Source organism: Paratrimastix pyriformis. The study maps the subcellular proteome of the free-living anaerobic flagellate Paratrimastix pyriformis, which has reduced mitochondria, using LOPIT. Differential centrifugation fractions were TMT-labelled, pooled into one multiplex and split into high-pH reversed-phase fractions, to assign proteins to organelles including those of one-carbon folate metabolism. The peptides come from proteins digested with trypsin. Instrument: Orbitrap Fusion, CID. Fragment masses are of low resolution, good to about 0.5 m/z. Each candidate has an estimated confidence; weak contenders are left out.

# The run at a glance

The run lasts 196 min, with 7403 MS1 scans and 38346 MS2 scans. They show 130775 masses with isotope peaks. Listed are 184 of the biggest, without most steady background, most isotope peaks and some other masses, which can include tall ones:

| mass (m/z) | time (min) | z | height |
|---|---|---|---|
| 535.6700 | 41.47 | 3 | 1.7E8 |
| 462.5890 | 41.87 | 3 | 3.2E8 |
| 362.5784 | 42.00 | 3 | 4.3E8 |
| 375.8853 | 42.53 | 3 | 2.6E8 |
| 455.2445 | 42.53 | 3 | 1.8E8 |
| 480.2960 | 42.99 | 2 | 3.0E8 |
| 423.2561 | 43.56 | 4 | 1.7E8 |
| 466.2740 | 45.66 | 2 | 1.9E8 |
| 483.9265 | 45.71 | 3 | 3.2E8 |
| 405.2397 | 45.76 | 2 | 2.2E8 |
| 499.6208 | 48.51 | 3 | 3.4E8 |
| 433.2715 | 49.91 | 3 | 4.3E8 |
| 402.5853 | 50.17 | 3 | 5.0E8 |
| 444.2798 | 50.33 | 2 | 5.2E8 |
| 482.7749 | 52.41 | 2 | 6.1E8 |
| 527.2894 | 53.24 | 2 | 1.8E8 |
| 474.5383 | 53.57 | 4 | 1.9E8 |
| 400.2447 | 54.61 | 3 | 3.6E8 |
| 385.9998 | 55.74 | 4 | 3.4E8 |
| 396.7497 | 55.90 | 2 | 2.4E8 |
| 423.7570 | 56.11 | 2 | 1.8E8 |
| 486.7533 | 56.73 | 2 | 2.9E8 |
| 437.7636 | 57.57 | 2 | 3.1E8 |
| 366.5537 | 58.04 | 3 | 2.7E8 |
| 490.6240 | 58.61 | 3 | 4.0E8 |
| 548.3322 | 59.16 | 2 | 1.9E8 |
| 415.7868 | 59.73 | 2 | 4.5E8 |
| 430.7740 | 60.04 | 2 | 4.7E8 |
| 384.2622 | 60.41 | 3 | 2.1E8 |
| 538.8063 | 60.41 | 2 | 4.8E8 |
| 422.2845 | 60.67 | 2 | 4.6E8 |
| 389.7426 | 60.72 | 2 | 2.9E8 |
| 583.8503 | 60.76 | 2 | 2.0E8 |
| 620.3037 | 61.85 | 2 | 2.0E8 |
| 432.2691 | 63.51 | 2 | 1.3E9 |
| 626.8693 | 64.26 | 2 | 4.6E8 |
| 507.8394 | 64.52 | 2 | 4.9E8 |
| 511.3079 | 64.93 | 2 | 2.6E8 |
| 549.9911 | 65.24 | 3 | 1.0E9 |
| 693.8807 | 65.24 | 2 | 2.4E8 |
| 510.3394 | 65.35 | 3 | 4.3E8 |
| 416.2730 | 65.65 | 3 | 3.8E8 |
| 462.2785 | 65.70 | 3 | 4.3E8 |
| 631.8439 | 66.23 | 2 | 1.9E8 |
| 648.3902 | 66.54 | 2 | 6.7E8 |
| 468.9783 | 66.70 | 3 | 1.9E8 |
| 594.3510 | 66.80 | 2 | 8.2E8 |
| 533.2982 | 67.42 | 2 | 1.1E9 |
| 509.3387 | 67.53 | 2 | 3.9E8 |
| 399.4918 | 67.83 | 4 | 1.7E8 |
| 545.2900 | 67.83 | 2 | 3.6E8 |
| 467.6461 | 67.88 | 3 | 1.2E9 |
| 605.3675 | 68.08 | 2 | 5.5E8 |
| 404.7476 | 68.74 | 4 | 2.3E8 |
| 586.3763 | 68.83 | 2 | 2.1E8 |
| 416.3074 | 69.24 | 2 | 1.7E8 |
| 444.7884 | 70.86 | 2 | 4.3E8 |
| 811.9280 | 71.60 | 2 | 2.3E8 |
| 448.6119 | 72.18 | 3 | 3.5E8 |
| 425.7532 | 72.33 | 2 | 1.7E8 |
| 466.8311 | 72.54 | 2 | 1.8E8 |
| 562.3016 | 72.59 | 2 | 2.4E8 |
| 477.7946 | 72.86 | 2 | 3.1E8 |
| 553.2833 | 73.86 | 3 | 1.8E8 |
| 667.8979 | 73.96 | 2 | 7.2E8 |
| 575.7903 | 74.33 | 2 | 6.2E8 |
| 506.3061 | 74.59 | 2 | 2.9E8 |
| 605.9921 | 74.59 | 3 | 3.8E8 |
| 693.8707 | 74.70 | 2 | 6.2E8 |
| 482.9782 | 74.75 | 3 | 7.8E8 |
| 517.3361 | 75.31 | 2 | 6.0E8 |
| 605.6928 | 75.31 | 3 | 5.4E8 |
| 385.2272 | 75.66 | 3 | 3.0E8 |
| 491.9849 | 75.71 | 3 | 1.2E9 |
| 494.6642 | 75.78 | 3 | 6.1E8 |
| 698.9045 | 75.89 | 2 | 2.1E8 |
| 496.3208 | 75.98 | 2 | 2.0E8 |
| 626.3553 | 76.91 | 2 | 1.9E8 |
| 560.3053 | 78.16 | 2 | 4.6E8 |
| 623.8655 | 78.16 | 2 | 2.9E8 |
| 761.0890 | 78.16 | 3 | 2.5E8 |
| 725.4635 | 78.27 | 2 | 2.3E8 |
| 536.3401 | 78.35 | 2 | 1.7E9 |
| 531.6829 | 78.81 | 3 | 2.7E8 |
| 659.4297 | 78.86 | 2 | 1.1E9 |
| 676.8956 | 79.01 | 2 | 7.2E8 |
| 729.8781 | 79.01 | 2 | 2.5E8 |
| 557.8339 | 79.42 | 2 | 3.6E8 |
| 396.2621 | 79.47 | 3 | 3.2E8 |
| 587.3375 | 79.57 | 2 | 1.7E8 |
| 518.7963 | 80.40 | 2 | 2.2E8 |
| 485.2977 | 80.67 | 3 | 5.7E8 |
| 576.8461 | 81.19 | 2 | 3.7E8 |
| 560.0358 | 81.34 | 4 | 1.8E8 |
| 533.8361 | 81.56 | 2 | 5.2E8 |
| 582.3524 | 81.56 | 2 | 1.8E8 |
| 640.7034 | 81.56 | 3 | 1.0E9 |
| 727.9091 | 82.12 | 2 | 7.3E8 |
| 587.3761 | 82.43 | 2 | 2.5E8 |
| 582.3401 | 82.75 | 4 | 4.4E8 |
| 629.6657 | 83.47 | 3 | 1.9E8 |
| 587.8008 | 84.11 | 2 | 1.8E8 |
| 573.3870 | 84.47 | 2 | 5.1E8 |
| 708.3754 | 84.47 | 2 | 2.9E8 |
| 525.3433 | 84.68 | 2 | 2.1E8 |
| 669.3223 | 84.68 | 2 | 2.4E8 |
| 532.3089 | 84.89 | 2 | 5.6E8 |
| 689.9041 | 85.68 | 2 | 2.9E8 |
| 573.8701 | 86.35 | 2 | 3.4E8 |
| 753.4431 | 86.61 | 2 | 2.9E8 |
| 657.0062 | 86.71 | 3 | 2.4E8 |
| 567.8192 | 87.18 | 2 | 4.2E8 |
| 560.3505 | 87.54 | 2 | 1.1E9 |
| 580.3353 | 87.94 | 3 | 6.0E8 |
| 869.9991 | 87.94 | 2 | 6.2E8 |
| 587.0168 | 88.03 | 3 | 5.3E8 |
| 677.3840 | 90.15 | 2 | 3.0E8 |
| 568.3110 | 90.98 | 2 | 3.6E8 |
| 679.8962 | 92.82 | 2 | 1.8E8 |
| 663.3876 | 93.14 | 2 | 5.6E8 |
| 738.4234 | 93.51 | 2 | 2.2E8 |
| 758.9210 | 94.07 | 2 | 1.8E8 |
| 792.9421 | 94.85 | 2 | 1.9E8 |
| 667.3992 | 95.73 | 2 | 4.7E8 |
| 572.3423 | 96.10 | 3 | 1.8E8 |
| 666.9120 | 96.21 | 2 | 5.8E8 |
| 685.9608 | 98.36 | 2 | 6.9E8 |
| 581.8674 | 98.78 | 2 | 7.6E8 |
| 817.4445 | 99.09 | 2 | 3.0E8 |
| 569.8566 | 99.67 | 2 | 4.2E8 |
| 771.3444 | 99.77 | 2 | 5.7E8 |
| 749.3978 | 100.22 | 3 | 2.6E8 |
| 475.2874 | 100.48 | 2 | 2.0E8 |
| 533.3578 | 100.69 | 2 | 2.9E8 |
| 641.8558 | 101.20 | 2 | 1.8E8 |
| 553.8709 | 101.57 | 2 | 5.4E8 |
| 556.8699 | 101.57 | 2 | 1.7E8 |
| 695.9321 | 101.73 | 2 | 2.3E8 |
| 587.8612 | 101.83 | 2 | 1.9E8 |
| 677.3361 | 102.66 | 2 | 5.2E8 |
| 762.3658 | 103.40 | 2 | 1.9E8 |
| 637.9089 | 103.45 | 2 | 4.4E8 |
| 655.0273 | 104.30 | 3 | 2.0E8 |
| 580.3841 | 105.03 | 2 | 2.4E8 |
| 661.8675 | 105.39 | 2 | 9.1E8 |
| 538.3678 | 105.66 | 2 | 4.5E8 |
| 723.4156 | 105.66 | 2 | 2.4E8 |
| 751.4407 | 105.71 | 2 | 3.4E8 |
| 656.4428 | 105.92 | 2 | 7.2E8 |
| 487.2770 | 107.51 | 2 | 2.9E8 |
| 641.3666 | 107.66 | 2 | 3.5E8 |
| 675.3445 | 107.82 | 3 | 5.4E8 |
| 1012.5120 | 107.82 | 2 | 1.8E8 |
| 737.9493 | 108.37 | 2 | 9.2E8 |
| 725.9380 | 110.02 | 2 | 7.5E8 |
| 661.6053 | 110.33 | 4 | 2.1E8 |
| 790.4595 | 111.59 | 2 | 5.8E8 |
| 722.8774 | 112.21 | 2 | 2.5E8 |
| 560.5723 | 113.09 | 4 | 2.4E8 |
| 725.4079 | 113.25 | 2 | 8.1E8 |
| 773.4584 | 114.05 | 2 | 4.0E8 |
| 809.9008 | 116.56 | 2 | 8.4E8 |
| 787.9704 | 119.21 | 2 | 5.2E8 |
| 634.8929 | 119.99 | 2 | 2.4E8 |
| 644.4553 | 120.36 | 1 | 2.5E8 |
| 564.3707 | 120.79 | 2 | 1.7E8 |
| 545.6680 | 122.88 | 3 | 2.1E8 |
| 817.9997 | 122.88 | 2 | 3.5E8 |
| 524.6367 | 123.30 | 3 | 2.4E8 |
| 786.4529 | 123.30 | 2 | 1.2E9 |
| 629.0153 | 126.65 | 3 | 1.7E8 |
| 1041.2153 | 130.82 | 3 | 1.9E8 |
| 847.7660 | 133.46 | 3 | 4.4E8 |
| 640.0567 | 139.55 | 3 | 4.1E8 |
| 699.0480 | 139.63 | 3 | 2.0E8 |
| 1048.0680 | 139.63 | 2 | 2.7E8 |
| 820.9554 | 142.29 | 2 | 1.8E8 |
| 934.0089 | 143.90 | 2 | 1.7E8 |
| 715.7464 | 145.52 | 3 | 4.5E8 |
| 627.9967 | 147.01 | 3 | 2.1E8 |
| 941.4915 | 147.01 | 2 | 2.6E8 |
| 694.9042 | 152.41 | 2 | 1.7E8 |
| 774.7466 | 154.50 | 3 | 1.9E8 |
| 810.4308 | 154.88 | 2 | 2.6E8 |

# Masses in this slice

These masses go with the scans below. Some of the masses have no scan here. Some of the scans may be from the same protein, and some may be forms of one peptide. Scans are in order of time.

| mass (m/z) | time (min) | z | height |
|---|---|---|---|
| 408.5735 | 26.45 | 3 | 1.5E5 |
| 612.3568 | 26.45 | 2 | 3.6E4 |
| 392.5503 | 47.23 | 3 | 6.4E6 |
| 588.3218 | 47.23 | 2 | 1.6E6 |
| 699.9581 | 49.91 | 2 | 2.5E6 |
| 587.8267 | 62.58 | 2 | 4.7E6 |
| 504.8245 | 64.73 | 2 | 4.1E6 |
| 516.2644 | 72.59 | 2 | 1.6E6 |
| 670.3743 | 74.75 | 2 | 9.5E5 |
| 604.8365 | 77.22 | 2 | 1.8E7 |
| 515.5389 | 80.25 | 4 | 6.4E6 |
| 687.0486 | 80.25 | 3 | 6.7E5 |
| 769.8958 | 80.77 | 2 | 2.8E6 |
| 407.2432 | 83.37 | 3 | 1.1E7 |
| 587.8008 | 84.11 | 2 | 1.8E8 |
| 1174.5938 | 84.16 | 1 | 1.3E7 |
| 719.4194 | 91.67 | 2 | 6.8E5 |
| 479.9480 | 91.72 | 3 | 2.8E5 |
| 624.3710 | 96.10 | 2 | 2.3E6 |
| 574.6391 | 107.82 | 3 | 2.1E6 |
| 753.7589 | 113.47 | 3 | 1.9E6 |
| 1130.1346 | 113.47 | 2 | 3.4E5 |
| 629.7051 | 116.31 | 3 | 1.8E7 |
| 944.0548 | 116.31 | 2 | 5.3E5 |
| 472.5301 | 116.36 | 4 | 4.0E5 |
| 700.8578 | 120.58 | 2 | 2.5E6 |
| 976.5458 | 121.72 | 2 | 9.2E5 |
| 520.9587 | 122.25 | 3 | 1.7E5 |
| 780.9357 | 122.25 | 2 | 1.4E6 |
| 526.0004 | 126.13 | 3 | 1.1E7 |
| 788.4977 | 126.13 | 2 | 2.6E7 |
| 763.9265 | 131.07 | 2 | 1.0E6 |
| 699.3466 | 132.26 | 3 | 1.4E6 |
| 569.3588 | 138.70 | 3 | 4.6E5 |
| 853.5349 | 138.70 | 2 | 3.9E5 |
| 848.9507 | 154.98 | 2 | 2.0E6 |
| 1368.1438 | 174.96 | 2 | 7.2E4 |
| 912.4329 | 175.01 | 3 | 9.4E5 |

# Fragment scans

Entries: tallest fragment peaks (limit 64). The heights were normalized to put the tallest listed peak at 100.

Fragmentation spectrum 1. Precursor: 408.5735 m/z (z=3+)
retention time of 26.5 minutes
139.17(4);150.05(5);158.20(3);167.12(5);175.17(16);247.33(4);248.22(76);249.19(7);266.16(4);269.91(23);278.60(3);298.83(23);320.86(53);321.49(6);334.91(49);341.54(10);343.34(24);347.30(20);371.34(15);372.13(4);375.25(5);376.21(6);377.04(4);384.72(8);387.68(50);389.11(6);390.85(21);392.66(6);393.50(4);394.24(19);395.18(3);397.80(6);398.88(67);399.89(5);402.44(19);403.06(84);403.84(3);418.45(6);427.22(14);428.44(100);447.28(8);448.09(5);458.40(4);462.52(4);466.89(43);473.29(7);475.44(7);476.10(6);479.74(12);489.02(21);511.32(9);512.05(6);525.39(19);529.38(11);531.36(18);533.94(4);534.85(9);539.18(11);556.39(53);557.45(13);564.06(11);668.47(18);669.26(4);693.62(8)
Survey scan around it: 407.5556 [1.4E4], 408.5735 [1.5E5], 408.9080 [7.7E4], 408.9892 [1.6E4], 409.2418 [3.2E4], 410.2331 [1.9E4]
Interpreted peaks: 175.17 -> y1, 371.34 -> y3, 428.44 -> y4, 556.39 -> y5, 347.30 -> y6^2, 447.28 -> y8^2, 298.83 -> y8^3, 531.36 -> b3, 668.47 -> b4, 334.91 -> b4^2, 398.88 -> b5^2, 427.22 -> b6^2, 525.39 -> b8^2, 158.20 -> y1-17, 466.89 -> b7-18^2, 557.45 -> y5+i
Suggested sequence: [TMT6plex]-TSIHQGPVR, 0.99
Protein: U3 small nucleolar RNA-associated protein 21 (PAPYR_10225, A0ABQ8U6E8)

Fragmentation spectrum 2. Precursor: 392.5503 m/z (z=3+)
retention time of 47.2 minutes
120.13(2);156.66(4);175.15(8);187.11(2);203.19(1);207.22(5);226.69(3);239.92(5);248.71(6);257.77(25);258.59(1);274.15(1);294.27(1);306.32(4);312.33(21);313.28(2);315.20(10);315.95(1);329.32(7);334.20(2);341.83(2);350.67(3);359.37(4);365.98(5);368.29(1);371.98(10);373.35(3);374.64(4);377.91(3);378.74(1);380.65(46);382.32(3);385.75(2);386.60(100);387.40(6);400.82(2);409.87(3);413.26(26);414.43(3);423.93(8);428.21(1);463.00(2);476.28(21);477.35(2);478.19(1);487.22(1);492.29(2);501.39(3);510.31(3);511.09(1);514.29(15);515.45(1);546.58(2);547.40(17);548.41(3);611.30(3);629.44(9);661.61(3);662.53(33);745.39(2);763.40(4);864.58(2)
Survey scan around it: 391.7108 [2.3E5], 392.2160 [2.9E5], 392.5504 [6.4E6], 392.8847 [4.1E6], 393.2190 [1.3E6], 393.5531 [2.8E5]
Interpreted peaks: 175.15 -> y1, 312.33 -> y2, 156.66 -> y2^2, 413.26 -> y3, 207.22 -> y3^2, 514.29 -> y4, 257.77 -> y4^2, 629.44 -> y5, 315.20 -> y5^2, 350.67 -> y6^2, 329.32 -> b1, 476.28 -> b2, 547.40 -> b3, 662.53 -> b4, 763.40 -> b5, 382.32 -> b5^2, 501.39 -> b7^2, 386.60 -> precursor-18^3, 120.13 -> F immonium, 414.43 -> y3+i, 477.35 -> b2+i, 515.45 -> y4+i, 548.41 -> b3+i
Suggested sequence: [TMT6plex]-VFADTTHR, 0.99
Protein: HEAT repeat-containing protein 1 (PAPYR_595, A0ABQ8UVW5)

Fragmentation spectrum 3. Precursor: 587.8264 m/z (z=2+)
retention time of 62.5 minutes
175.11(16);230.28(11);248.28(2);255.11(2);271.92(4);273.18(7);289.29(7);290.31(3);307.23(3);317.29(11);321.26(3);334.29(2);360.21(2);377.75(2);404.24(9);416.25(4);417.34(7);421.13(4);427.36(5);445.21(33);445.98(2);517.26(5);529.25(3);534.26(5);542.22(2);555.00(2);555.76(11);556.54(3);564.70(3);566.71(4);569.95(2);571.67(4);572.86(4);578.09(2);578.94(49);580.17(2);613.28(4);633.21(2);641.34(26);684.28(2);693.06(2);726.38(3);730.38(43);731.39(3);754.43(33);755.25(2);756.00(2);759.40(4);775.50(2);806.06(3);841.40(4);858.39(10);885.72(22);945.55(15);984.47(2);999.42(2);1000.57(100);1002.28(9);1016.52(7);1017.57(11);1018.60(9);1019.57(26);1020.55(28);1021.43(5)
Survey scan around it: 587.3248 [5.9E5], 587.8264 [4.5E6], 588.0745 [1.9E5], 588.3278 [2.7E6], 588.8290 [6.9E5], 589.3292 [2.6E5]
Interpreted peaks: 175.11 -> y1, 421.13 -> y3, 534.26 -> y4, 730.38 -> y6, 858.39 -> y7, 445.21 -> b2, 542.22 -> b3, 641.34 -> b4, 754.43 -> b5, 1000.57 -> b7, 273.18 -> y2-17, 404.24 -> y3-17, 517.26 -> y4-17, 841.40 -> y7-17, 427.36 -> b2-18, 289.29 -> a1, 417.34 -> a2, 317.29 -> b1 or y5^2, 578.94 -> precursor-18^2, 731.39 -> y6+i, 755.25 -> b5+i
Suggested sequence: [TMT6plex]-SQPVLMDR, 0.99
Protein: U3 small nucleolar RNA-associated protein 21 (PAPYR_10225, A0ABQ8U6E8)

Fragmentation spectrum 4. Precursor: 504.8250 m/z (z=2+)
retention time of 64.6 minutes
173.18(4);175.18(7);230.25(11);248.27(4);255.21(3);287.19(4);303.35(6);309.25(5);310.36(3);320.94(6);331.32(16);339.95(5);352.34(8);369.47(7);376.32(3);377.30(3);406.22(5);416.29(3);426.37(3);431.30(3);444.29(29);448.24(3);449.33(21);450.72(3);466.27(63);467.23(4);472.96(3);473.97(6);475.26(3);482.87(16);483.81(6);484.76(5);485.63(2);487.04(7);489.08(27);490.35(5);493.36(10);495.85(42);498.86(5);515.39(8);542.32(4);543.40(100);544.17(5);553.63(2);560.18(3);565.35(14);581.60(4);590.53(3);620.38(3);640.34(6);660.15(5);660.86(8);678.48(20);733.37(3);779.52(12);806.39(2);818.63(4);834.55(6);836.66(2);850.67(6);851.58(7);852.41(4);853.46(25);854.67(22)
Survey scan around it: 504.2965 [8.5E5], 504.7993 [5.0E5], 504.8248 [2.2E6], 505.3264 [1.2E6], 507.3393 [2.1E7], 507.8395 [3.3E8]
Interpreted peaks: 175.18 -> y1, 466.27 -> y4, 565.35 -> y5, 678.48 -> y6, 331.32 -> b1, 444.29 -> b2, 543.40 -> b3, 834.55 -> b6, 255.21 -> y2-17, 449.33 -> y4-17, 426.37 -> b2-18, 303.35 -> a1, 416.29 -> a2, 515.39 -> a3, 495.85 -> precursor-18^2, 467.23 -> y4+i
Suggested sequence: [TMT6plex]-TLVPPPR, 0.99
Protein: U3 small nucleolar RNA-associated protein 21 (PAPYR_10225, A0ABQ8U6E8)

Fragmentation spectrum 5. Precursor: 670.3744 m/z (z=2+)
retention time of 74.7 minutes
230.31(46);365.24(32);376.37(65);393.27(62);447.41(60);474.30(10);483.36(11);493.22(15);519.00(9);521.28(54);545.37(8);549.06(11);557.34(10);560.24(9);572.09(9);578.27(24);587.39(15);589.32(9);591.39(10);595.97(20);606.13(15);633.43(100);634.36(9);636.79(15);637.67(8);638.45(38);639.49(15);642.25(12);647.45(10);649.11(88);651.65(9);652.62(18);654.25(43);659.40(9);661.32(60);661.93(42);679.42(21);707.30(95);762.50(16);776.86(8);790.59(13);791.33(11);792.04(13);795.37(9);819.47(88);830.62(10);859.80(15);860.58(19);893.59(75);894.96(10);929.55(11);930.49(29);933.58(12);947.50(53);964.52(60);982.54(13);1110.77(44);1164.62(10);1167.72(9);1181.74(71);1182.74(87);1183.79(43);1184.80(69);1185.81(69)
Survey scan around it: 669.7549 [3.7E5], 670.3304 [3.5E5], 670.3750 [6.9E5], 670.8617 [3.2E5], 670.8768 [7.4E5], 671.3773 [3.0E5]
Interpreted peaks: 376.37 -> y1, 447.41 -> y2, 633.43 -> y3, 762.50 -> y4, 819.47 -> y5, 947.50 -> y6, 474.30 -> y6^2, 393.27 -> b1, 521.28 -> b2, 578.27 -> b3, 707.30 -> b4, 893.59 -> b5, 964.52 -> b6, 929.55 -> y6-18, 930.49 -> y6-17, 560.24 -> b3-18, 365.24 -> a1, 679.42 -> a4, 661.32 -> precursor-18^2, 634.36 -> y3+i
Suggested sequence: [TMT6plex]-YQGEWAK[TMT6plex], 0.99
Protein: Membrane occupation and recognition nexus protein MORN1 (PAPYR_7716, A0ABQ8UG93)

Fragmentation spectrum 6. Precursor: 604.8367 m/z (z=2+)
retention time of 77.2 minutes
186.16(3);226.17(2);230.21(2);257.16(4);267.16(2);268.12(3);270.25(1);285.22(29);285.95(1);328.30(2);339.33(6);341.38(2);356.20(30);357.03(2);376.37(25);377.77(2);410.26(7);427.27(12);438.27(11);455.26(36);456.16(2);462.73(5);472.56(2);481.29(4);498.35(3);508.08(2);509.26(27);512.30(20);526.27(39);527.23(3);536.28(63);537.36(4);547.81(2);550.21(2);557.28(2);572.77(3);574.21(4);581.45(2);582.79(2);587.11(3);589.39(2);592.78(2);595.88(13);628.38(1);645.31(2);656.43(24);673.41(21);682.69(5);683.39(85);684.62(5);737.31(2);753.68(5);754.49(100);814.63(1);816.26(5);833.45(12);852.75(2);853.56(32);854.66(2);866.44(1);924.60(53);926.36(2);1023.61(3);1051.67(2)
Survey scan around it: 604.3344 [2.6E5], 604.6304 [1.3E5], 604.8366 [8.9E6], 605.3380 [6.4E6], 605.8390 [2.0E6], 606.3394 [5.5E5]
Interpreted peaks: 376.37 -> y1, 536.28 -> y2, 683.39 -> y3, 754.49 -> y4, 853.56 -> y5, 924.60 -> y6, 462.73 -> y6^2, 1023.61 -> y7, 512.30 -> y7^2, 547.81 -> y8^2, 186.16 -> b2, 285.22 -> b3, 356.20 -> b4, 455.26 -> b5, 526.27 -> b6, 673.41 -> b7, 833.45 -> b8, 268.12 -> b3-17, 339.33 -> b4-17, 438.27 -> b5-17, 509.26 -> b6-17, 656.43 -> b7-17, 257.16 -> a3, 498.35 -> a6, 427.27 -> y5^2 or a5, 595.88 -> precursor-18^2, 357.03 -> b4+i, 456.16 -> b5+i, 527.23 -> b6+i, 537.36 -> y2+i, 854.66 -> y5+i
Suggested sequence: NAVAVAFC[Carbamidomethyl]K[TMT6plex], 0.99
Protein: 40S ribosomal protein S16-1 (PAPYR_5594, A0ABQ8UHB8)

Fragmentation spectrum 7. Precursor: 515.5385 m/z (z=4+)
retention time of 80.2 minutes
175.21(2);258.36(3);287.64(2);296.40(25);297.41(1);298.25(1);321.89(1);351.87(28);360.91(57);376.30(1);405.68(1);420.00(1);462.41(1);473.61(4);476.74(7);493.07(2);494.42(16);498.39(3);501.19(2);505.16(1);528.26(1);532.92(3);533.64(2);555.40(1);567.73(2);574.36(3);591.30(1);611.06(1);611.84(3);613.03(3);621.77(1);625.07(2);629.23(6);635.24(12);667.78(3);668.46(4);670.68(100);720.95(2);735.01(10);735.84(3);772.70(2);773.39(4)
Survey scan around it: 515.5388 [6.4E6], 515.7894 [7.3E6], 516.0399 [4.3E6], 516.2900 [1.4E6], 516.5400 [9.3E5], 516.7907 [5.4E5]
Interpreted peaks: 494.42 -> y3, 296.40 -> y4^2, 360.91 -> y5^2, 667.78 -> y10^2, 258.36 -> b2^2, 532.92 -> b7^2, 613.03 -> b8^2, 670.68 -> b9^2, 735.01 -> b10^2, 574.36 -> y4-17, 351.87 -> y5-18^2
Suggested sequence: [TMT6plex]-ERPILILC[Carbamidomethyl]DEPYRR, 0.99
Protein: Aspartate aminotransferase (PAPYR_10342, A0ABQ8U9X9)

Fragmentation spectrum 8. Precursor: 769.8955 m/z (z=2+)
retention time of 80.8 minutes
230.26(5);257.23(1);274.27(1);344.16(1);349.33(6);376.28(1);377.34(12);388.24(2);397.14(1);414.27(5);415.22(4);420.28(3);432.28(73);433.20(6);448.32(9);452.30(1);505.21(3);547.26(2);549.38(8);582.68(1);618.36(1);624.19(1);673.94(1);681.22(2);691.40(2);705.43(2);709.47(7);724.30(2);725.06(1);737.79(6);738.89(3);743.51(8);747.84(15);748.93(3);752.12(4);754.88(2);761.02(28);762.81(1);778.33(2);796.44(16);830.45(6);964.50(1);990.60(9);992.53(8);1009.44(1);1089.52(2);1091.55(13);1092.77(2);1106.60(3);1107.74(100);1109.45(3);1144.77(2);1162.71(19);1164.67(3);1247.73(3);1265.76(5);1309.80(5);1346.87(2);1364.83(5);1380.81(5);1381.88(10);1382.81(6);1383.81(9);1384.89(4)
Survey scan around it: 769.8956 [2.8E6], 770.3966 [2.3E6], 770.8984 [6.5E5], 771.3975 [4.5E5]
Interpreted peaks: 274.27 -> y2, 432.28 -> y4, 547.26 -> y5, 743.51 -> y7, 830.45 -> y8, 990.60 -> y9, 1091.55 -> y10, 1162.71 -> y11, 377.34 -> b1, 448.32 -> b2, 549.38 -> b3, 709.47 -> b4, 796.44 -> b5, 992.53 -> b7, 1107.74 -> b8, 1164.67 -> b9, 1265.76 -> b10, 1364.83 -> b11, 414.27 -> y4-18, 1089.52 -> b8-18, 1247.73 -> b10-18, 1346.87 -> b11-18, 349.33 -> a1, 420.28 -> a2, 761.02 -> precursor-18^2, 433.20 -> y4+i
Suggested sequence: [TMT6plex]-FATC[Carbamidomethyl]SPVDGTVR, 0.99
Protein: U3 small nucleolar RNA-associated protein 21 (PAPYR_10225, A0ABQ8U6E8)

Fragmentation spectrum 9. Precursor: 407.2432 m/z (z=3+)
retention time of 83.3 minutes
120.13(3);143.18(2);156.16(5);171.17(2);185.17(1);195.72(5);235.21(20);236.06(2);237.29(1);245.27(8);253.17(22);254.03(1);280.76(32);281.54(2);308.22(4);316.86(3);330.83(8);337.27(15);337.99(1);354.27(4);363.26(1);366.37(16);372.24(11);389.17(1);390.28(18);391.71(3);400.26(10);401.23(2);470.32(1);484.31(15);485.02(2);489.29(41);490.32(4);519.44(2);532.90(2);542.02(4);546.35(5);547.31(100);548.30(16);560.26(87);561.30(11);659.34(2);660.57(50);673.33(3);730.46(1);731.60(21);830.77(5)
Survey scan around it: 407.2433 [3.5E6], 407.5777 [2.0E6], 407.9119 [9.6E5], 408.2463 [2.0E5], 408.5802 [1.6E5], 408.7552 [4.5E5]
Interpreted peaks: 156.16 -> y1, 253.17 -> y2, 390.28 -> y3, 195.72 -> y3^2, 489.29 -> y4, 245.27 -> y4^2, 560.26 -> y5, 280.76 -> y5^2, 673.33 -> y6, 337.27 -> y6^2, 400.26 -> b2, 547.31 -> b3, 660.57 -> b4, 330.83 -> b4^2, 731.60 -> b5, 366.37 -> b5^2, 830.77 -> b6, 484.31 -> b7^2, 532.90 -> b8^2, 235.21 -> y2-18, 372.24 -> a2 or y3-18, 120.13 -> F immonium, 401.23 -> b2+i, 490.32 -> y4+i, 548.30 -> b3+i, 561.30 -> y5+i
Suggested sequence: [TMT6plex]-IGFIAVHPH, 0.99
Protein: Aspartate aminotransferase (PAPYR_10342, A0ABQ8U9X9)

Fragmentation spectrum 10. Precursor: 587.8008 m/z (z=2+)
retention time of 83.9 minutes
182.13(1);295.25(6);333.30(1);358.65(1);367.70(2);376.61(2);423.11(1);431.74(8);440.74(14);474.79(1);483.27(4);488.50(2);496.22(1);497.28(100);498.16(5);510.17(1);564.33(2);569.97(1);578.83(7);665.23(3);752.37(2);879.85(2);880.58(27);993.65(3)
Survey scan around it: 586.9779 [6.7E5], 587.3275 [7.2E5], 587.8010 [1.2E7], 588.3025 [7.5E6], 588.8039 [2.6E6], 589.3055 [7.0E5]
Interpreted peaks: 182.13 -> y1, 295.25 -> y2, 564.33 -> b4, 665.23 -> b5, 752.37 -> b6, 880.58 -> b7, 993.65 -> b8, 578.83 -> precursor-18^2
Suggested sequence: [TMT6plex]-GGGYTSQIY, 0.99
Protein: 40S ribosomal protein S16-1 (PAPYR_5594, A0ABQ8UHB8)

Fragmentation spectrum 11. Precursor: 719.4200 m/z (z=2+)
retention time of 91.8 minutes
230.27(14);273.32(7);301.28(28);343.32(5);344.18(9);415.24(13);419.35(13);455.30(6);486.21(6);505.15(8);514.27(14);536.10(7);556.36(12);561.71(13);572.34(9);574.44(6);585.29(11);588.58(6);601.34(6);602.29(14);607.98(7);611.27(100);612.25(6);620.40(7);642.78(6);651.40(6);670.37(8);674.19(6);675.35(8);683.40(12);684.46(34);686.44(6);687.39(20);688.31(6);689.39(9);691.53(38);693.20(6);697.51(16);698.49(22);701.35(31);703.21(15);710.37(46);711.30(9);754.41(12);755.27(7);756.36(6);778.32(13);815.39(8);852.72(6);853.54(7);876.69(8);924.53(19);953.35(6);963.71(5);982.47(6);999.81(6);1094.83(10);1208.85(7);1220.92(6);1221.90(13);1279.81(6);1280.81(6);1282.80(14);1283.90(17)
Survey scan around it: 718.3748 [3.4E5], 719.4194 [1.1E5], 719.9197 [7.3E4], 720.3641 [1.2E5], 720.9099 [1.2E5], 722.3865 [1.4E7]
Compared with scan 6, the neutral mass is about 229.17 Da heavier. Recurring here: scan 6's y3, y4, y5 and y6. Shifted by that mass: that scan's b2 to 415.24, b3 to 514.27, b4 to 585.29, b5 to 684.46.
Interpreted peaks: 683.40 -> y3, 754.41 -> y4, 853.54 -> y5, 924.53 -> y6, 344.18 -> b1, 415.24 -> b2, 514.27 -> b3, 585.29 -> b4, 684.46 -> b5, 710.37 -> precursor-18^2, 755.27 -> y4+i
Suggested sequence: [TMT6plex]-NAVAVAFC[Carbamidomethyl]K[TMT6plex], 0.99
Protein: 40S ribosomal protein S16-1 (PAPYR_5594, A0ABQ8UHB8)

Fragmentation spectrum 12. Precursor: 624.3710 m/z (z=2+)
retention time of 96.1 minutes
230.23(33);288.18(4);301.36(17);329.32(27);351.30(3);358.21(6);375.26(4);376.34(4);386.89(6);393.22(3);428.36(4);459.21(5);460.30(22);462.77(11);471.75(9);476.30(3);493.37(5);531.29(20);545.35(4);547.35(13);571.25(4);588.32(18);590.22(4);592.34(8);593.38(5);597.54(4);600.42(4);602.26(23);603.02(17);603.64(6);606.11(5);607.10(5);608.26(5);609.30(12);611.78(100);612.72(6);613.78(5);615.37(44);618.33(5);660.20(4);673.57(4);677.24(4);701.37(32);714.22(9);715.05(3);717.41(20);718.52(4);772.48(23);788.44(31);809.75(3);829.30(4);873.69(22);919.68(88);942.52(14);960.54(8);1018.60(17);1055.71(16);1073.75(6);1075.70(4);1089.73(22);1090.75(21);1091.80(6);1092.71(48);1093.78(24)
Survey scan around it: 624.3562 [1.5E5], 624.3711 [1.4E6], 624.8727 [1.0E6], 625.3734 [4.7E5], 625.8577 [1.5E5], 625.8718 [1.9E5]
Interpreted peaks: 288.18 -> y2, 375.26 -> y3, 476.30 -> y4, 547.35 -> y5, 717.41 -> y7, 788.44 -> y8, 919.68 -> y9, 329.32 -> b1, 460.30 -> b2, 531.29 -> b3, 588.32 -> b4, 701.37 -> b5, 772.48 -> b6, 960.54 -> b8, 1073.75 -> b9, 358.21 -> y3-17, 459.21 -> y4-17, 942.52 -> b8-18, 1055.71 -> b9-18, 301.36 -> a1, 615.37 -> precursor-18^2, 718.52 -> y7+i
Suggested sequence: [TMT6plex]-VMAGIATSLR, 0.99
Protein: Aspartate aminotransferase (PAPYR_10342, A0ABQ8U9X9)

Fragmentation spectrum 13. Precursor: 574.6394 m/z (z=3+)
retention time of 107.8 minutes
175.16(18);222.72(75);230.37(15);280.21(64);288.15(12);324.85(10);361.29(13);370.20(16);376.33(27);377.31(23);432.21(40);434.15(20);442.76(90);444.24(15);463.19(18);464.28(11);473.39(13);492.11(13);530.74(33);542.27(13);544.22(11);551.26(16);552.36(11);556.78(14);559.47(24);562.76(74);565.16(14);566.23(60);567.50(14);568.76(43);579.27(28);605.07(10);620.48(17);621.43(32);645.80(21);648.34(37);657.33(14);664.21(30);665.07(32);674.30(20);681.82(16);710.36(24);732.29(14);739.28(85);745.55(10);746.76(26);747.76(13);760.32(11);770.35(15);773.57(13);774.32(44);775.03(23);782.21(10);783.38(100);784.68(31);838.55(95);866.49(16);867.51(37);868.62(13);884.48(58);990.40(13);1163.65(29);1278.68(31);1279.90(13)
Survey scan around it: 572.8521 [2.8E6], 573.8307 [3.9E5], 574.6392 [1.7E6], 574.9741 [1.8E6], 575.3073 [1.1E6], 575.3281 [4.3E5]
Interpreted peaks: 175.16 -> y1, 444.24 -> y3, 222.72 -> y3^2, 559.47 -> y4, 280.21 -> y4^2, 674.30 -> y5, 884.48 -> y7, 442.76 -> y7^2, 645.80 -> y10^2, 681.82 -> y11^2, 361.29 -> b1, 432.21 -> b2, 579.27 -> b3, 739.28 -> b4, 838.55 -> b5, 1163.65 -> b8, 1278.68 -> b9, 774.32 -> b11^2, 542.27 -> y4-17, 657.33 -> y5-17, 551.26 -> a3, 568.76 -> precursor-18^3
Suggested sequence: [TMT6plex]-MAFC[Carbamidomethyl]VPLDDIRR, 0.99
Protein: Aspartate aminotransferase (PAPYR_10342, A0ABQ8U9X9)

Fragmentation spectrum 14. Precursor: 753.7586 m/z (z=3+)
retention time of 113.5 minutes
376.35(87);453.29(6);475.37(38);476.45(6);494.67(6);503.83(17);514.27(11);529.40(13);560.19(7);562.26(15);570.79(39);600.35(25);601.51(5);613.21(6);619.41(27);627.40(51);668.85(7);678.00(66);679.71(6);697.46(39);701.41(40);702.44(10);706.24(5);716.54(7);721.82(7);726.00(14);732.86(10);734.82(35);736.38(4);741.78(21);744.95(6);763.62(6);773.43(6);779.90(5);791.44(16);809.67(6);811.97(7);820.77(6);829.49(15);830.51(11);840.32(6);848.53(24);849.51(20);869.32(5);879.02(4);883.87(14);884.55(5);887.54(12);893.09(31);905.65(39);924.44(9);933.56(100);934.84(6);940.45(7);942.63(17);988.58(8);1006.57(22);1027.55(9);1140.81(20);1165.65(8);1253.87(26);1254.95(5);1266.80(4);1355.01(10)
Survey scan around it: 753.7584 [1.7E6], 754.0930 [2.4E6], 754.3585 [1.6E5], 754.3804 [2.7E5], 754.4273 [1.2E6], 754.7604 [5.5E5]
Interpreted peaks: 376.35 -> y1, 475.37 -> y2, 619.41 -> y4, 791.44 -> y6, 848.53 -> y7, 905.65 -> y8, 453.29 -> y8^2, 1006.57 -> y9, 503.83 -> y9^2, 779.90 -> y15^2, 529.40 -> b3, 600.35 -> b4, 701.41 -> b5, 1027.55 -> b9, 1140.81 -> b10, 570.79 -> b10^2, 1253.87 -> b11, 627.40 -> b11^2, 1355.01 -> b12, 678.00 -> b12^2, 734.82 -> b14^2, 763.62 -> b15^2, 893.09 -> b18^2, 716.54 -> y5-18, 773.43 -> y6-18, 887.54 -> y8-18, 988.58 -> y9-18, 697.46 -> b13-18^2, 726.00 -> b14-18^2, 811.97 -> b16-18^2, 933.56 -> b19-18^2, 942.63 -> b19^2 or a8, 476.45 -> y2+i, 702.44 -> b5+i, 1254.95 -> b11+i
Suggested sequence: [TMT6plex]-SLVATPDGGLITGGGDGSVK[TMT6plex], 0.99
Protein: U3 small nucleolar RNA-associated protein 21 (PAPYR_10225, A0ABQ8U6E8)

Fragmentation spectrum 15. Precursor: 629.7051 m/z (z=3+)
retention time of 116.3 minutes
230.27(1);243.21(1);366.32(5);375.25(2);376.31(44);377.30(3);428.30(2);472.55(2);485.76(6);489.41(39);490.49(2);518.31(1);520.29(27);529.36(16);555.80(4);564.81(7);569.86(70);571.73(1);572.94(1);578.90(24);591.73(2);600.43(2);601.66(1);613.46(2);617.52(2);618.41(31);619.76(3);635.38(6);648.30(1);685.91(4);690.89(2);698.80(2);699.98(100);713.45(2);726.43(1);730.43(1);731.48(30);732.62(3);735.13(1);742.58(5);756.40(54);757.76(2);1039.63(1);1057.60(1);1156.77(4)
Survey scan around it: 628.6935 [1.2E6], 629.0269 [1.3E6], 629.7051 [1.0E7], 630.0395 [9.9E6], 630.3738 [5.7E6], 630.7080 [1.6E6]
Interpreted peaks: 376.31 -> y1, 489.41 -> y2, 618.41 -> y3, 731.48 -> y4, 366.32 -> y4^2, 613.46 -> b3, 726.43 -> b4, 485.76 -> b6^2, 1057.60 -> b7, 529.36 -> b7^2, 1156.77 -> b8, 578.90 -> b8^2, 635.38 -> b9^2, 699.98 -> b10^2, 756.40 -> b11^2, 600.43 -> y3-18, 520.29 -> b7-18^2, 569.86 -> b8-18^2, 377.30 -> y1+i, 490.49 -> y2+i, 732.62 -> y4+i
Suggested sequence: [TMT6plex]-HFVLEDSVLEIK[TMT6plex], 0.99
Protein: Glycyl-tRNA synthetase 1 (PAPYR_6673, A0ABQ8UH56)

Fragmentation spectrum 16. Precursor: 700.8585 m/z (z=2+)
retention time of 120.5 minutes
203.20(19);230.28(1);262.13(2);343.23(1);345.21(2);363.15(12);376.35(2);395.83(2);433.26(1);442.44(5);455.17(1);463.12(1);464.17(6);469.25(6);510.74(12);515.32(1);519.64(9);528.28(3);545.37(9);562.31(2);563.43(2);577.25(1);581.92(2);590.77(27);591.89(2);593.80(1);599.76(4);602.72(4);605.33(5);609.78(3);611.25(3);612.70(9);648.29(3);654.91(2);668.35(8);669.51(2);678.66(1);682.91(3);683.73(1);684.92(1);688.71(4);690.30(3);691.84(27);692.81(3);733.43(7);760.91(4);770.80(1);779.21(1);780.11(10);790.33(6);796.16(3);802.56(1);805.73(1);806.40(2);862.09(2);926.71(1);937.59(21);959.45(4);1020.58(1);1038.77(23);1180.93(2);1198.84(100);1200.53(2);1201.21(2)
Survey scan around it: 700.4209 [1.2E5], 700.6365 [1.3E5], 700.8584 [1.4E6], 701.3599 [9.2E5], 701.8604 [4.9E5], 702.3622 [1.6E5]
Interpreted peaks: 203.20 -> y2, 363.15 -> y3, 464.17 -> y4, 611.25 -> y5, 668.35 -> y6, 959.45 -> y8, 442.44 -> b2, 605.33 -> b3, 733.43 -> b4, 790.33 -> b5, 937.59 -> b6, 1038.77 -> b7, 1198.84 -> b8, 691.84 -> precursor-18^2, 669.51 -> y6+i
Suggested sequence: [TMT6plex]-LVYQGFTC[Carbamidomethyl]PS, 0.99
Protein: Aspartate aminotransferase (PAPYR_10342, A0ABQ8U9X9)

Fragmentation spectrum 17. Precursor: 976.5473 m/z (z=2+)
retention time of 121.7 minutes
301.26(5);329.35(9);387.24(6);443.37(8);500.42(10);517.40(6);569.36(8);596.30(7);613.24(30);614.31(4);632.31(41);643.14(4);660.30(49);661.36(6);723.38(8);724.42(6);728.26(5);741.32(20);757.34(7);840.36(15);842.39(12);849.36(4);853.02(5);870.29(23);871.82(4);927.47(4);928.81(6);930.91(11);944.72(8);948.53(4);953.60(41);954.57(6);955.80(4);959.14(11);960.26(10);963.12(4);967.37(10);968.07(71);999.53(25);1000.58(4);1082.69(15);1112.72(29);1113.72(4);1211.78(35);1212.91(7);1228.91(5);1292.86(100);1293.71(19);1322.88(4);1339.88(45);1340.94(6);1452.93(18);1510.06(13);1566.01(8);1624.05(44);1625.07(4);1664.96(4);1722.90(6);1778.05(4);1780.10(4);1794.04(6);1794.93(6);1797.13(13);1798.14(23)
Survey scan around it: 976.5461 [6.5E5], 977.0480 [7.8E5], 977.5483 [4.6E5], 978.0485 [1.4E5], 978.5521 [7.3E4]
Interpreted peaks: 387.24 -> y3, 613.24 -> y5, 741.32 -> y6, 840.36 -> y7, 953.60 -> y8, 1082.69 -> y9, 1292.86 -> y11, 1452.93 -> y12, 1510.06 -> y13, 1624.05 -> y14, 329.35 -> b1, 443.37 -> b2, 500.42 -> b3, 660.30 -> b4, 757.34 -> b5, 870.29 -> b6, 999.53 -> b7, 1112.72 -> b8, 1211.78 -> b9, 1339.88 -> b10, 1566.01 -> b12, 1664.96 -> b13, 1778.05 -> b14, 596.30 -> y5-17, 723.38 -> y6-18, 1322.88 -> b10-17, 301.26 -> a1, 632.31 -> a4, 842.39 -> a6, 967.37 -> precursor-18^2, 614.31 -> y5+i, 661.36 -> b4+i, 954.57 -> y8+i, 1000.58 -> b7+i, 1113.72 -> b8+i, 1212.91 -> b9+i, 1293.71 -> y11+i, 1340.94 -> b10+i, 1625.07 -> y14+i
Suggested sequence: [TMT6plex]-VNGC[Carbamidomethyl]PIELVQPEVLR, 0.99
Protein: 40S ribosomal protein S16-1 (PAPYR_5594, A0ABQ8UHB8)

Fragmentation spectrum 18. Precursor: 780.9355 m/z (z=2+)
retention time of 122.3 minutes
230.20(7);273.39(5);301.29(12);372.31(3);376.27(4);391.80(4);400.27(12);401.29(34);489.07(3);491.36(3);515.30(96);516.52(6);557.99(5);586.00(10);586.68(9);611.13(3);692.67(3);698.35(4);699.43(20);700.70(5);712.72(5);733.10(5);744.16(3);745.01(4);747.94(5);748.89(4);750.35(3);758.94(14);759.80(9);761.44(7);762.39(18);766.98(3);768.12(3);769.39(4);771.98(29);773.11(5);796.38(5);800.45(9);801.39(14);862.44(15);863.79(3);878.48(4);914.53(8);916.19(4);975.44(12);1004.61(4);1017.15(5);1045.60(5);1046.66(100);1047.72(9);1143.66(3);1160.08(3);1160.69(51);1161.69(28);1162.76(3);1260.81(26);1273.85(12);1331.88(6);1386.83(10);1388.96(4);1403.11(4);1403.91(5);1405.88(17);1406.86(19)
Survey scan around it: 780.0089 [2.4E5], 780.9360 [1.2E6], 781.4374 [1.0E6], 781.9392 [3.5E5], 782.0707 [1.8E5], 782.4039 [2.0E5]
Interpreted peaks: 401.29 -> y3, 761.44 -> y6, 862.44 -> y7, 975.44 -> y8, 1046.66 -> y9, 1260.81 -> y11, 301.29 -> b1, 400.27 -> b2, 515.30 -> b3, 699.43 -> b5, 800.45 -> b6, 914.53 -> b7, 1045.60 -> b8, 1160.69 -> b9, 1273.85 -> b10, 1386.83 -> b11, 273.39 -> a1, 372.31 -> a2, 771.98 -> precursor-18^2, 1047.72 -> y9+i
Suggested sequence: [TMT6plex]-AVDALTNMDLIR, 0.99
Protein: U3 small nucleolar RNA-associated protein 21 (PAPYR_10225, A0ABQ8U6E8)

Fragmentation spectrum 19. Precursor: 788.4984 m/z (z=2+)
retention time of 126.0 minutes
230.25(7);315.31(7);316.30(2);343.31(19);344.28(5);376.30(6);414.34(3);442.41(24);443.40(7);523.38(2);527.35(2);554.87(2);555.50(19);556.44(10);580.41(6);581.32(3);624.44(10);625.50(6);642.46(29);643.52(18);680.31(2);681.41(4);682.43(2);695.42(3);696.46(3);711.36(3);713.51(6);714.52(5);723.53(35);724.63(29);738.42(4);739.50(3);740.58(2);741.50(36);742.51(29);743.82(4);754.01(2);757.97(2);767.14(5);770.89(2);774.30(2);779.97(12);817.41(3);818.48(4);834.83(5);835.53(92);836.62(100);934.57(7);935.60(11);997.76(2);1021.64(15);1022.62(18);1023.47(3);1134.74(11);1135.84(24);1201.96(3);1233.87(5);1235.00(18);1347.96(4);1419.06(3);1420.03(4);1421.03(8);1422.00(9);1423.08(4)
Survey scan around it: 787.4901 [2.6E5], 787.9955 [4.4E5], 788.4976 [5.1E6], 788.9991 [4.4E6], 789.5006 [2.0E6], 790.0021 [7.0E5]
Interpreted peaks: 376.30 -> y1, 523.38 -> y2, 580.41 -> y3, 681.41 -> y4, 738.42 -> y5, 835.53 -> y6, 934.57 -> y7, 1021.64 -> y8, 1134.74 -> y9, 1233.87 -> y10, 343.31 -> b1, 442.41 -> b2, 555.50 -> b3, 642.46 -> b4, 741.50 -> b5, 818.48 -> y6-17, 624.44 -> b4-18, 723.53 -> b5-18, 315.31 -> a1, 414.34 -> a2, 713.51 -> a5, 443.40 -> b2+i, 682.43 -> y4+i, 739.50 -> y5+i
Suggested sequence: [TMT6plex]-LVLSVPGTGFK[TMT6plex], 0.99
Protein: Aspartate aminotransferase (PAPYR_10342, A0ABQ8U9X9)

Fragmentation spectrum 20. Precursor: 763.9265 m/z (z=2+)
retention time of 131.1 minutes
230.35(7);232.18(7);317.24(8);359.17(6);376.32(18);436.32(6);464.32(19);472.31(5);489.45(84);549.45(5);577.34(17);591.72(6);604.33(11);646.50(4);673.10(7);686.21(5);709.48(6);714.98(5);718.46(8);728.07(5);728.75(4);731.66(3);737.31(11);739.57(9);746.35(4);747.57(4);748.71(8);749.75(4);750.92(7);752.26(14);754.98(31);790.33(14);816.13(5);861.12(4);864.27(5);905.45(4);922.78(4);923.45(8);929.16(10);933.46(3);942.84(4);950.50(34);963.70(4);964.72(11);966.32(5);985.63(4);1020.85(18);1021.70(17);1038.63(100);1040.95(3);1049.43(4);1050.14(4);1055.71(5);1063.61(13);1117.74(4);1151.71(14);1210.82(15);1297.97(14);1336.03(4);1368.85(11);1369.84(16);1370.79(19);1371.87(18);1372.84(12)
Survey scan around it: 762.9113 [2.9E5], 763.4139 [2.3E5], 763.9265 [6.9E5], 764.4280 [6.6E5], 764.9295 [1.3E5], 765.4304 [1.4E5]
Interpreted peaks: 376.32 -> y1, 489.45 -> y2, 604.33 -> y3, 790.33 -> y4, 950.50 -> y5, 1063.61 -> y6, 1210.82 -> y7, 317.24 -> b1, 464.32 -> b2, 577.34 -> b3, 737.31 -> b4, 923.45 -> b5, 1038.63 -> b6, 1151.71 -> b7, 359.17 -> y1-17, 472.31 -> y2-17, 933.46 -> y5-17, 905.45 -> b5-18, 436.32 -> a2, 549.45 -> a3, 709.48 -> a4, 754.98 -> precursor-18^2
Suggested sequence: [TMT6plex]-SFLC[Carbamidomethyl]WDLK[TMT6plex], 0.99
Protein: U3 small nucleolar RNA-associated protein 21 (PAPYR_10225, A0ABQ8U6E8)

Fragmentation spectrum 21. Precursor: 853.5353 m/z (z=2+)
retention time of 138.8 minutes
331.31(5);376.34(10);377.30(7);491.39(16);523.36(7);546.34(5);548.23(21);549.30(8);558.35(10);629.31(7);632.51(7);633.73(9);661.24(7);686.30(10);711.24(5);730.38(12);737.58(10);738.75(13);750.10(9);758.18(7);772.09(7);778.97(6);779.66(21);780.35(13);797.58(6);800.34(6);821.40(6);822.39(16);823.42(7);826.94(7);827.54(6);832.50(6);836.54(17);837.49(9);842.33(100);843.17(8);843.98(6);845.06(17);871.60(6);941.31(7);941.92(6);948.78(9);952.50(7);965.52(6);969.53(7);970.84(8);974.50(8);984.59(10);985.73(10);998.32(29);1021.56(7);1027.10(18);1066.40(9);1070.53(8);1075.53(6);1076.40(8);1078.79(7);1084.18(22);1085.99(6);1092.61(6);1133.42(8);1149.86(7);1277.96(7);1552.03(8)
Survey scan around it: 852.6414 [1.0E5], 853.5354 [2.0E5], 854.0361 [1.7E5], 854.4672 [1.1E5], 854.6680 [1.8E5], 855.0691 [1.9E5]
Interpreted peaks: 376.34 -> y1, 523.36 -> y2, 737.58 -> y4, 836.54 -> y5, 331.31 -> b1, 558.35 -> b4, 629.31 -> b5, 686.30 -> b6, 969.53 -> b9, 1070.53 -> b10, 837.49 -> y5+i
Suggested sequence: [TMT6plex]-TVGAAGALVTLFK[TMT6plex], 0.90
Protein: Aspartate aminotransferase (PAPYR_10342, A0ABQ8U9X9)

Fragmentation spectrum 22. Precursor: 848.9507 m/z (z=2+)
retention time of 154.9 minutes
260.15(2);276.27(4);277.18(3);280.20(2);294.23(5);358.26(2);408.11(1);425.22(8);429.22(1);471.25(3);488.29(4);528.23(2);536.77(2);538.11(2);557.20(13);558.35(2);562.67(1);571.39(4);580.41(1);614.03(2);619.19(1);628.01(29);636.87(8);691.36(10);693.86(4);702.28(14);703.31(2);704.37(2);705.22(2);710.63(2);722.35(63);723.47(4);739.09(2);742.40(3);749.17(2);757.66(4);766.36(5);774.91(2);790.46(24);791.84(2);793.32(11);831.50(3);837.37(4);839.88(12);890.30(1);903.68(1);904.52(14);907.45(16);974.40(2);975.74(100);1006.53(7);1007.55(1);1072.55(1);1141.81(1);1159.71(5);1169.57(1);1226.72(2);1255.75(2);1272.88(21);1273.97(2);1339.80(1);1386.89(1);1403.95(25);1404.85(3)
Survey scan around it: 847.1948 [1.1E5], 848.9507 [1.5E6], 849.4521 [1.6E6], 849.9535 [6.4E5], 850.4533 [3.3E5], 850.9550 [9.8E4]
Interpreted peaks: 294.23 -> y2, 425.22 -> y3, 722.35 -> y6, 793.32 -> y7, 907.45 -> y8, 1006.53 -> y9, 1226.72 -> y11, 471.25 -> b2, 691.36 -> b4, 790.46 -> b5, 904.52 -> b6, 975.74 -> b7, 1159.71 -> b9, 1272.88 -> b10, 1403.95 -> b11, 276.27 -> y2-18, 705.22 -> y6-17, 1255.75 -> b10-17, 839.88 -> precursor-18^2, 723.47 -> y6+i, 1007.55 -> y9+i, 1273.97 -> b10+i, 1404.85 -> b11+i
Suggested sequence: [TMT6plex]-QLGYVNAPSLMQF, 0.99
Protein: Aspartate aminotransferase (PAPYR_10342, A0ABQ8U9X9)

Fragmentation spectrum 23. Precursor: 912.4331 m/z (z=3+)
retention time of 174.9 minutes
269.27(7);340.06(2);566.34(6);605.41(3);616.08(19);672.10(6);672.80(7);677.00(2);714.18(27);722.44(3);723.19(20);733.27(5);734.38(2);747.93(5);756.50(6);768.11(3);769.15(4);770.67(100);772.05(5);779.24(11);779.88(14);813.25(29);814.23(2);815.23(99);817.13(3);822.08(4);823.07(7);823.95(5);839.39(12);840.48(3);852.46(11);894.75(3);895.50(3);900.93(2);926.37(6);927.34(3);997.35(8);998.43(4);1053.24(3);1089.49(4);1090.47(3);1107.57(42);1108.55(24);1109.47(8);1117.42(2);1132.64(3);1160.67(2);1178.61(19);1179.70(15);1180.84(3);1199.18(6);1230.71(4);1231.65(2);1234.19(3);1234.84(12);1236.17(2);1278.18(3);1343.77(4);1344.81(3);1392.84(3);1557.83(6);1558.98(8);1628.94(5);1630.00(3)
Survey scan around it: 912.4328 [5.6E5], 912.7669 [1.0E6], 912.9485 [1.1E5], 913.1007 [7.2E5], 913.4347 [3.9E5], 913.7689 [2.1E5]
Interpreted peaks: 269.27 -> y2, 340.06 -> y3, 1107.57 -> y9, 1178.61 -> y10, 1392.84 -> y12, 1230.71 -> b9, 616.08 -> b9^2, 1343.77 -> b10, 723.19 -> b11^2, 1557.83 -> b12, 779.88 -> b12^2, 1628.94 -> b13, 815.23 -> b13^2, 1117.42 -> b18^2, 1234.19 -> b20^2, 1089.49 -> y9-18, 714.18 -> b11-18^2, 770.67 -> b12-18^2, 1090.47 -> y9-18+i, 1108.55 -> y9+i, 1179.70 -> y10+i, 1231.65 -> b9+i, 1344.81 -> b10+i, 1630.00 -> b13+i
Suggested sequence: [TMT6plex]-TLC[Carbamidomethyl]EPGDEVITLAPC[Carbamidomethyl]FAEYASY, 0.90
Protein: Aspartate aminotransferase (PAPYR_10342, A0ABQ8U9X9)

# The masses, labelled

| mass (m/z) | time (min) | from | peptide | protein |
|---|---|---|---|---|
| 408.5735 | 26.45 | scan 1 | [TMT6plex]-TSIHQGPVR | U3 small nucleolar RNA-associated protein 21 (A0ABQ8U6E8) |
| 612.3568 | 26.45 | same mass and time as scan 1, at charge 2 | [TMT6plex]-TSIHQGPVR | U3 small nucleolar RNA-associated protein 21 (A0ABQ8U6E8) |
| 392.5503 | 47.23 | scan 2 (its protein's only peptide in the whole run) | [TMT6plex]-VFADTTHR | HEAT repeat-containing protein 1 (A0ABQ8UVW5) (rests on one peptide) |
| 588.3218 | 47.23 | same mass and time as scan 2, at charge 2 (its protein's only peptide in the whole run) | [TMT6plex]-VFADTTHR | HEAT repeat-containing protein 1 (A0ABQ8UVW5) (rests on one peptide) |
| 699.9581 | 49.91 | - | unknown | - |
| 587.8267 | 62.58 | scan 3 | [TMT6plex]-SQPVLMDR | U3 small nucleolar RNA-associated protein 21 (A0ABQ8U6E8) |
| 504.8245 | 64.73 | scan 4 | [TMT6plex]-TLVPPPR | U3 small nucleolar RNA-associated protein 21 (A0ABQ8U6E8) |
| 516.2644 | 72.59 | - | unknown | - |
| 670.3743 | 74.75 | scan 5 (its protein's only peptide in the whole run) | [TMT6plex]-YQGEWAK[TMT6plex] | Membrane occupation and recognition nexus protein MORN1 (A0ABQ8UG93) (rests on one peptide) |
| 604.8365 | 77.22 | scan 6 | NAVAVAFC[Carbamidomethyl]K[TMT6plex] | 40S ribosomal protein S16-1 (A0ABQ8UHB8) |
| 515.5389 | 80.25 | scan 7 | [TMT6plex]-ERPILILC[Carbamidomethyl]DEPYRR | Aspartate aminotransferase (A0ABQ8U9X9) |
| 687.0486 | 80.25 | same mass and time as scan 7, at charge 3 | [TMT6plex]-ERPILILC[Carbamidomethyl]DEPYRR | Aspartate aminotransferase (A0ABQ8U9X9) |
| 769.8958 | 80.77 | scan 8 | [TMT6plex]-FATC[Carbamidomethyl]SPVDGTVR | U3 small nucleolar RNA-associated protein 21 (A0ABQ8U6E8) |
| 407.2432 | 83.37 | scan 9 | [TMT6plex]-IGFIAVHPH | Aspartate aminotransferase (A0ABQ8U9X9) |
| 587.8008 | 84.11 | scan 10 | [TMT6plex]-GGGYTSQIY | 40S ribosomal protein S16-1 (A0ABQ8UHB8) |
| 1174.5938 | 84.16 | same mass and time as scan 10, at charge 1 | [TMT6plex]-GGGYTSQIY | 40S ribosomal protein S16-1 (A0ABQ8UHB8) |
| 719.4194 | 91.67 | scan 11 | [TMT6plex]-NAVAVAFC[Carbamidomethyl]K[TMT6plex] | 40S ribosomal protein S16-1 (A0ABQ8UHB8) |
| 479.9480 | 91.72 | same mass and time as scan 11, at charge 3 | [TMT6plex]-NAVAVAFC[Carbamidomethyl]K[TMT6plex] | 40S ribosomal protein S16-1 (A0ABQ8UHB8) |
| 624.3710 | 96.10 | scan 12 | [TMT6plex]-VMAGIATSLR | Aspartate aminotransferase (A0ABQ8U9X9) |
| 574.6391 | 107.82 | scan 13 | [TMT6plex]-MAFC[Carbamidomethyl]VPLDDIRR | Aspartate aminotransferase (A0ABQ8U9X9) |
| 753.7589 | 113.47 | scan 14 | [TMT6plex]-SLVATPDGGLITGGGDGSVK[TMT6plex] | U3 small nucleolar RNA-associated protein 21 (A0ABQ8U6E8) |
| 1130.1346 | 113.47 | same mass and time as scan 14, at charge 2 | [TMT6plex]-SLVATPDGGLITGGGDGSVK[TMT6plex] | U3 small nucleolar RNA-associated protein 21 (A0ABQ8U6E8) |
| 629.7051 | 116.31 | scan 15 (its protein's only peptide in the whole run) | [TMT6plex]-HFVLEDSVLEIK[TMT6plex] | Glycyl-tRNA synthetase 1 (A0ABQ8UH56) (rests on one peptide) |
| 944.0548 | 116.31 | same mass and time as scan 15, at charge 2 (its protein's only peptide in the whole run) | [TMT6plex]-HFVLEDSVLEIK[TMT6plex] | Glycyl-tRNA synthetase 1 (A0ABQ8UH56) (rests on one peptide) |
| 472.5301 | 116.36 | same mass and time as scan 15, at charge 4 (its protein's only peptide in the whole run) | [TMT6plex]-HFVLEDSVLEIK[TMT6plex] | Glycyl-tRNA synthetase 1 (A0ABQ8UH56) (rests on one peptide) |
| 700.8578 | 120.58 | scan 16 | [TMT6plex]-LVYQGFTC[Carbamidomethyl]PS | Aspartate aminotransferase (A0ABQ8U9X9) |
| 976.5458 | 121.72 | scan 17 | [TMT6plex]-VNGC[Carbamidomethyl]PIELVQPEVLR | 40S ribosomal protein S16-1 (A0ABQ8UHB8) |
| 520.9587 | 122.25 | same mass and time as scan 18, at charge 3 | [TMT6plex]-AVDALTNMDLIR | U3 small nucleolar RNA-associated protein 21 (A0ABQ8U6E8) |
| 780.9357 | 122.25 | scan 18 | [TMT6plex]-AVDALTNMDLIR | U3 small nucleolar RNA-associated protein 21 (A0ABQ8U6E8) |
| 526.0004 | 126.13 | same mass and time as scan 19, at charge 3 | [TMT6plex]-LVLSVPGTGFK[TMT6plex] | Aspartate aminotransferase (A0ABQ8U9X9) |
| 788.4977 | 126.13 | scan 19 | [TMT6plex]-LVLSVPGTGFK[TMT6plex] | Aspartate aminotransferase (A0ABQ8U9X9) |
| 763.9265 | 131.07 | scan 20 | [TMT6plex]-SFLC[Carbamidomethyl]WDLK[TMT6plex] | U3 small nucleolar RNA-associated protein 21 (A0ABQ8U6E8) |
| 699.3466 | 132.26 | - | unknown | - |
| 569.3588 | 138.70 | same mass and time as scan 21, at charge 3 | [TMT6plex]-TVGAAGALVTLFK[TMT6plex] | Aspartate aminotransferase (A0ABQ8U9X9) |
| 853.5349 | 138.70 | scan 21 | [TMT6plex]-TVGAAGALVTLFK[TMT6plex] | Aspartate aminotransferase (A0ABQ8U9X9) |
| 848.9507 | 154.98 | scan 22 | [TMT6plex]-QLGYVNAPSLMQF | Aspartate aminotransferase (A0ABQ8U9X9) |
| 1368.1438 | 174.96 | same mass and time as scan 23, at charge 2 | [TMT6plex]-TLC[Carbamidomethyl]EPGDEVITLAPC[Carbamidomethyl]FAEYASY | Aspartate aminotransferase (A0ABQ8U9X9) |
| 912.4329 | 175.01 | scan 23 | [TMT6plex]-TLC[Carbamidomethyl]EPGDEVITLAPC[Carbamidomethyl]FAEYASY | Aspartate aminotransferase (A0ABQ8U9X9) |

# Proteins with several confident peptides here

- Scans 1, 3, 4, 8, 14, 18 and 20: 7 peptides of U3 small nucleolar RNA-associated protein 21 (PAPYR_10225, A0ABQ8U6E8). These scans cover residues 285-304, 385-396, 517-524, 715-721, 891-899, 1378-1389 and 1550-1557 of its 1591 residues.
- Scans 6, 10, 11 and 17: 3 peptides of 40S ribosomal protein S16-1 (PAPYR_5594, A0ABQ8UHB8). These scans cover residues 16-24, 32-46 and 72-80 of its 144 residues.
- Scans 7, 9, 12, 13, 16, 19, 21, 22 and 23: 9 peptides of Aspartate aminotransferase (PAPYR_10342, A0ABQ8U9X9). These scans cover residues 106-140, 208-231, 256-264, 270-292, 355-365 and 372-383 of its 414 residues.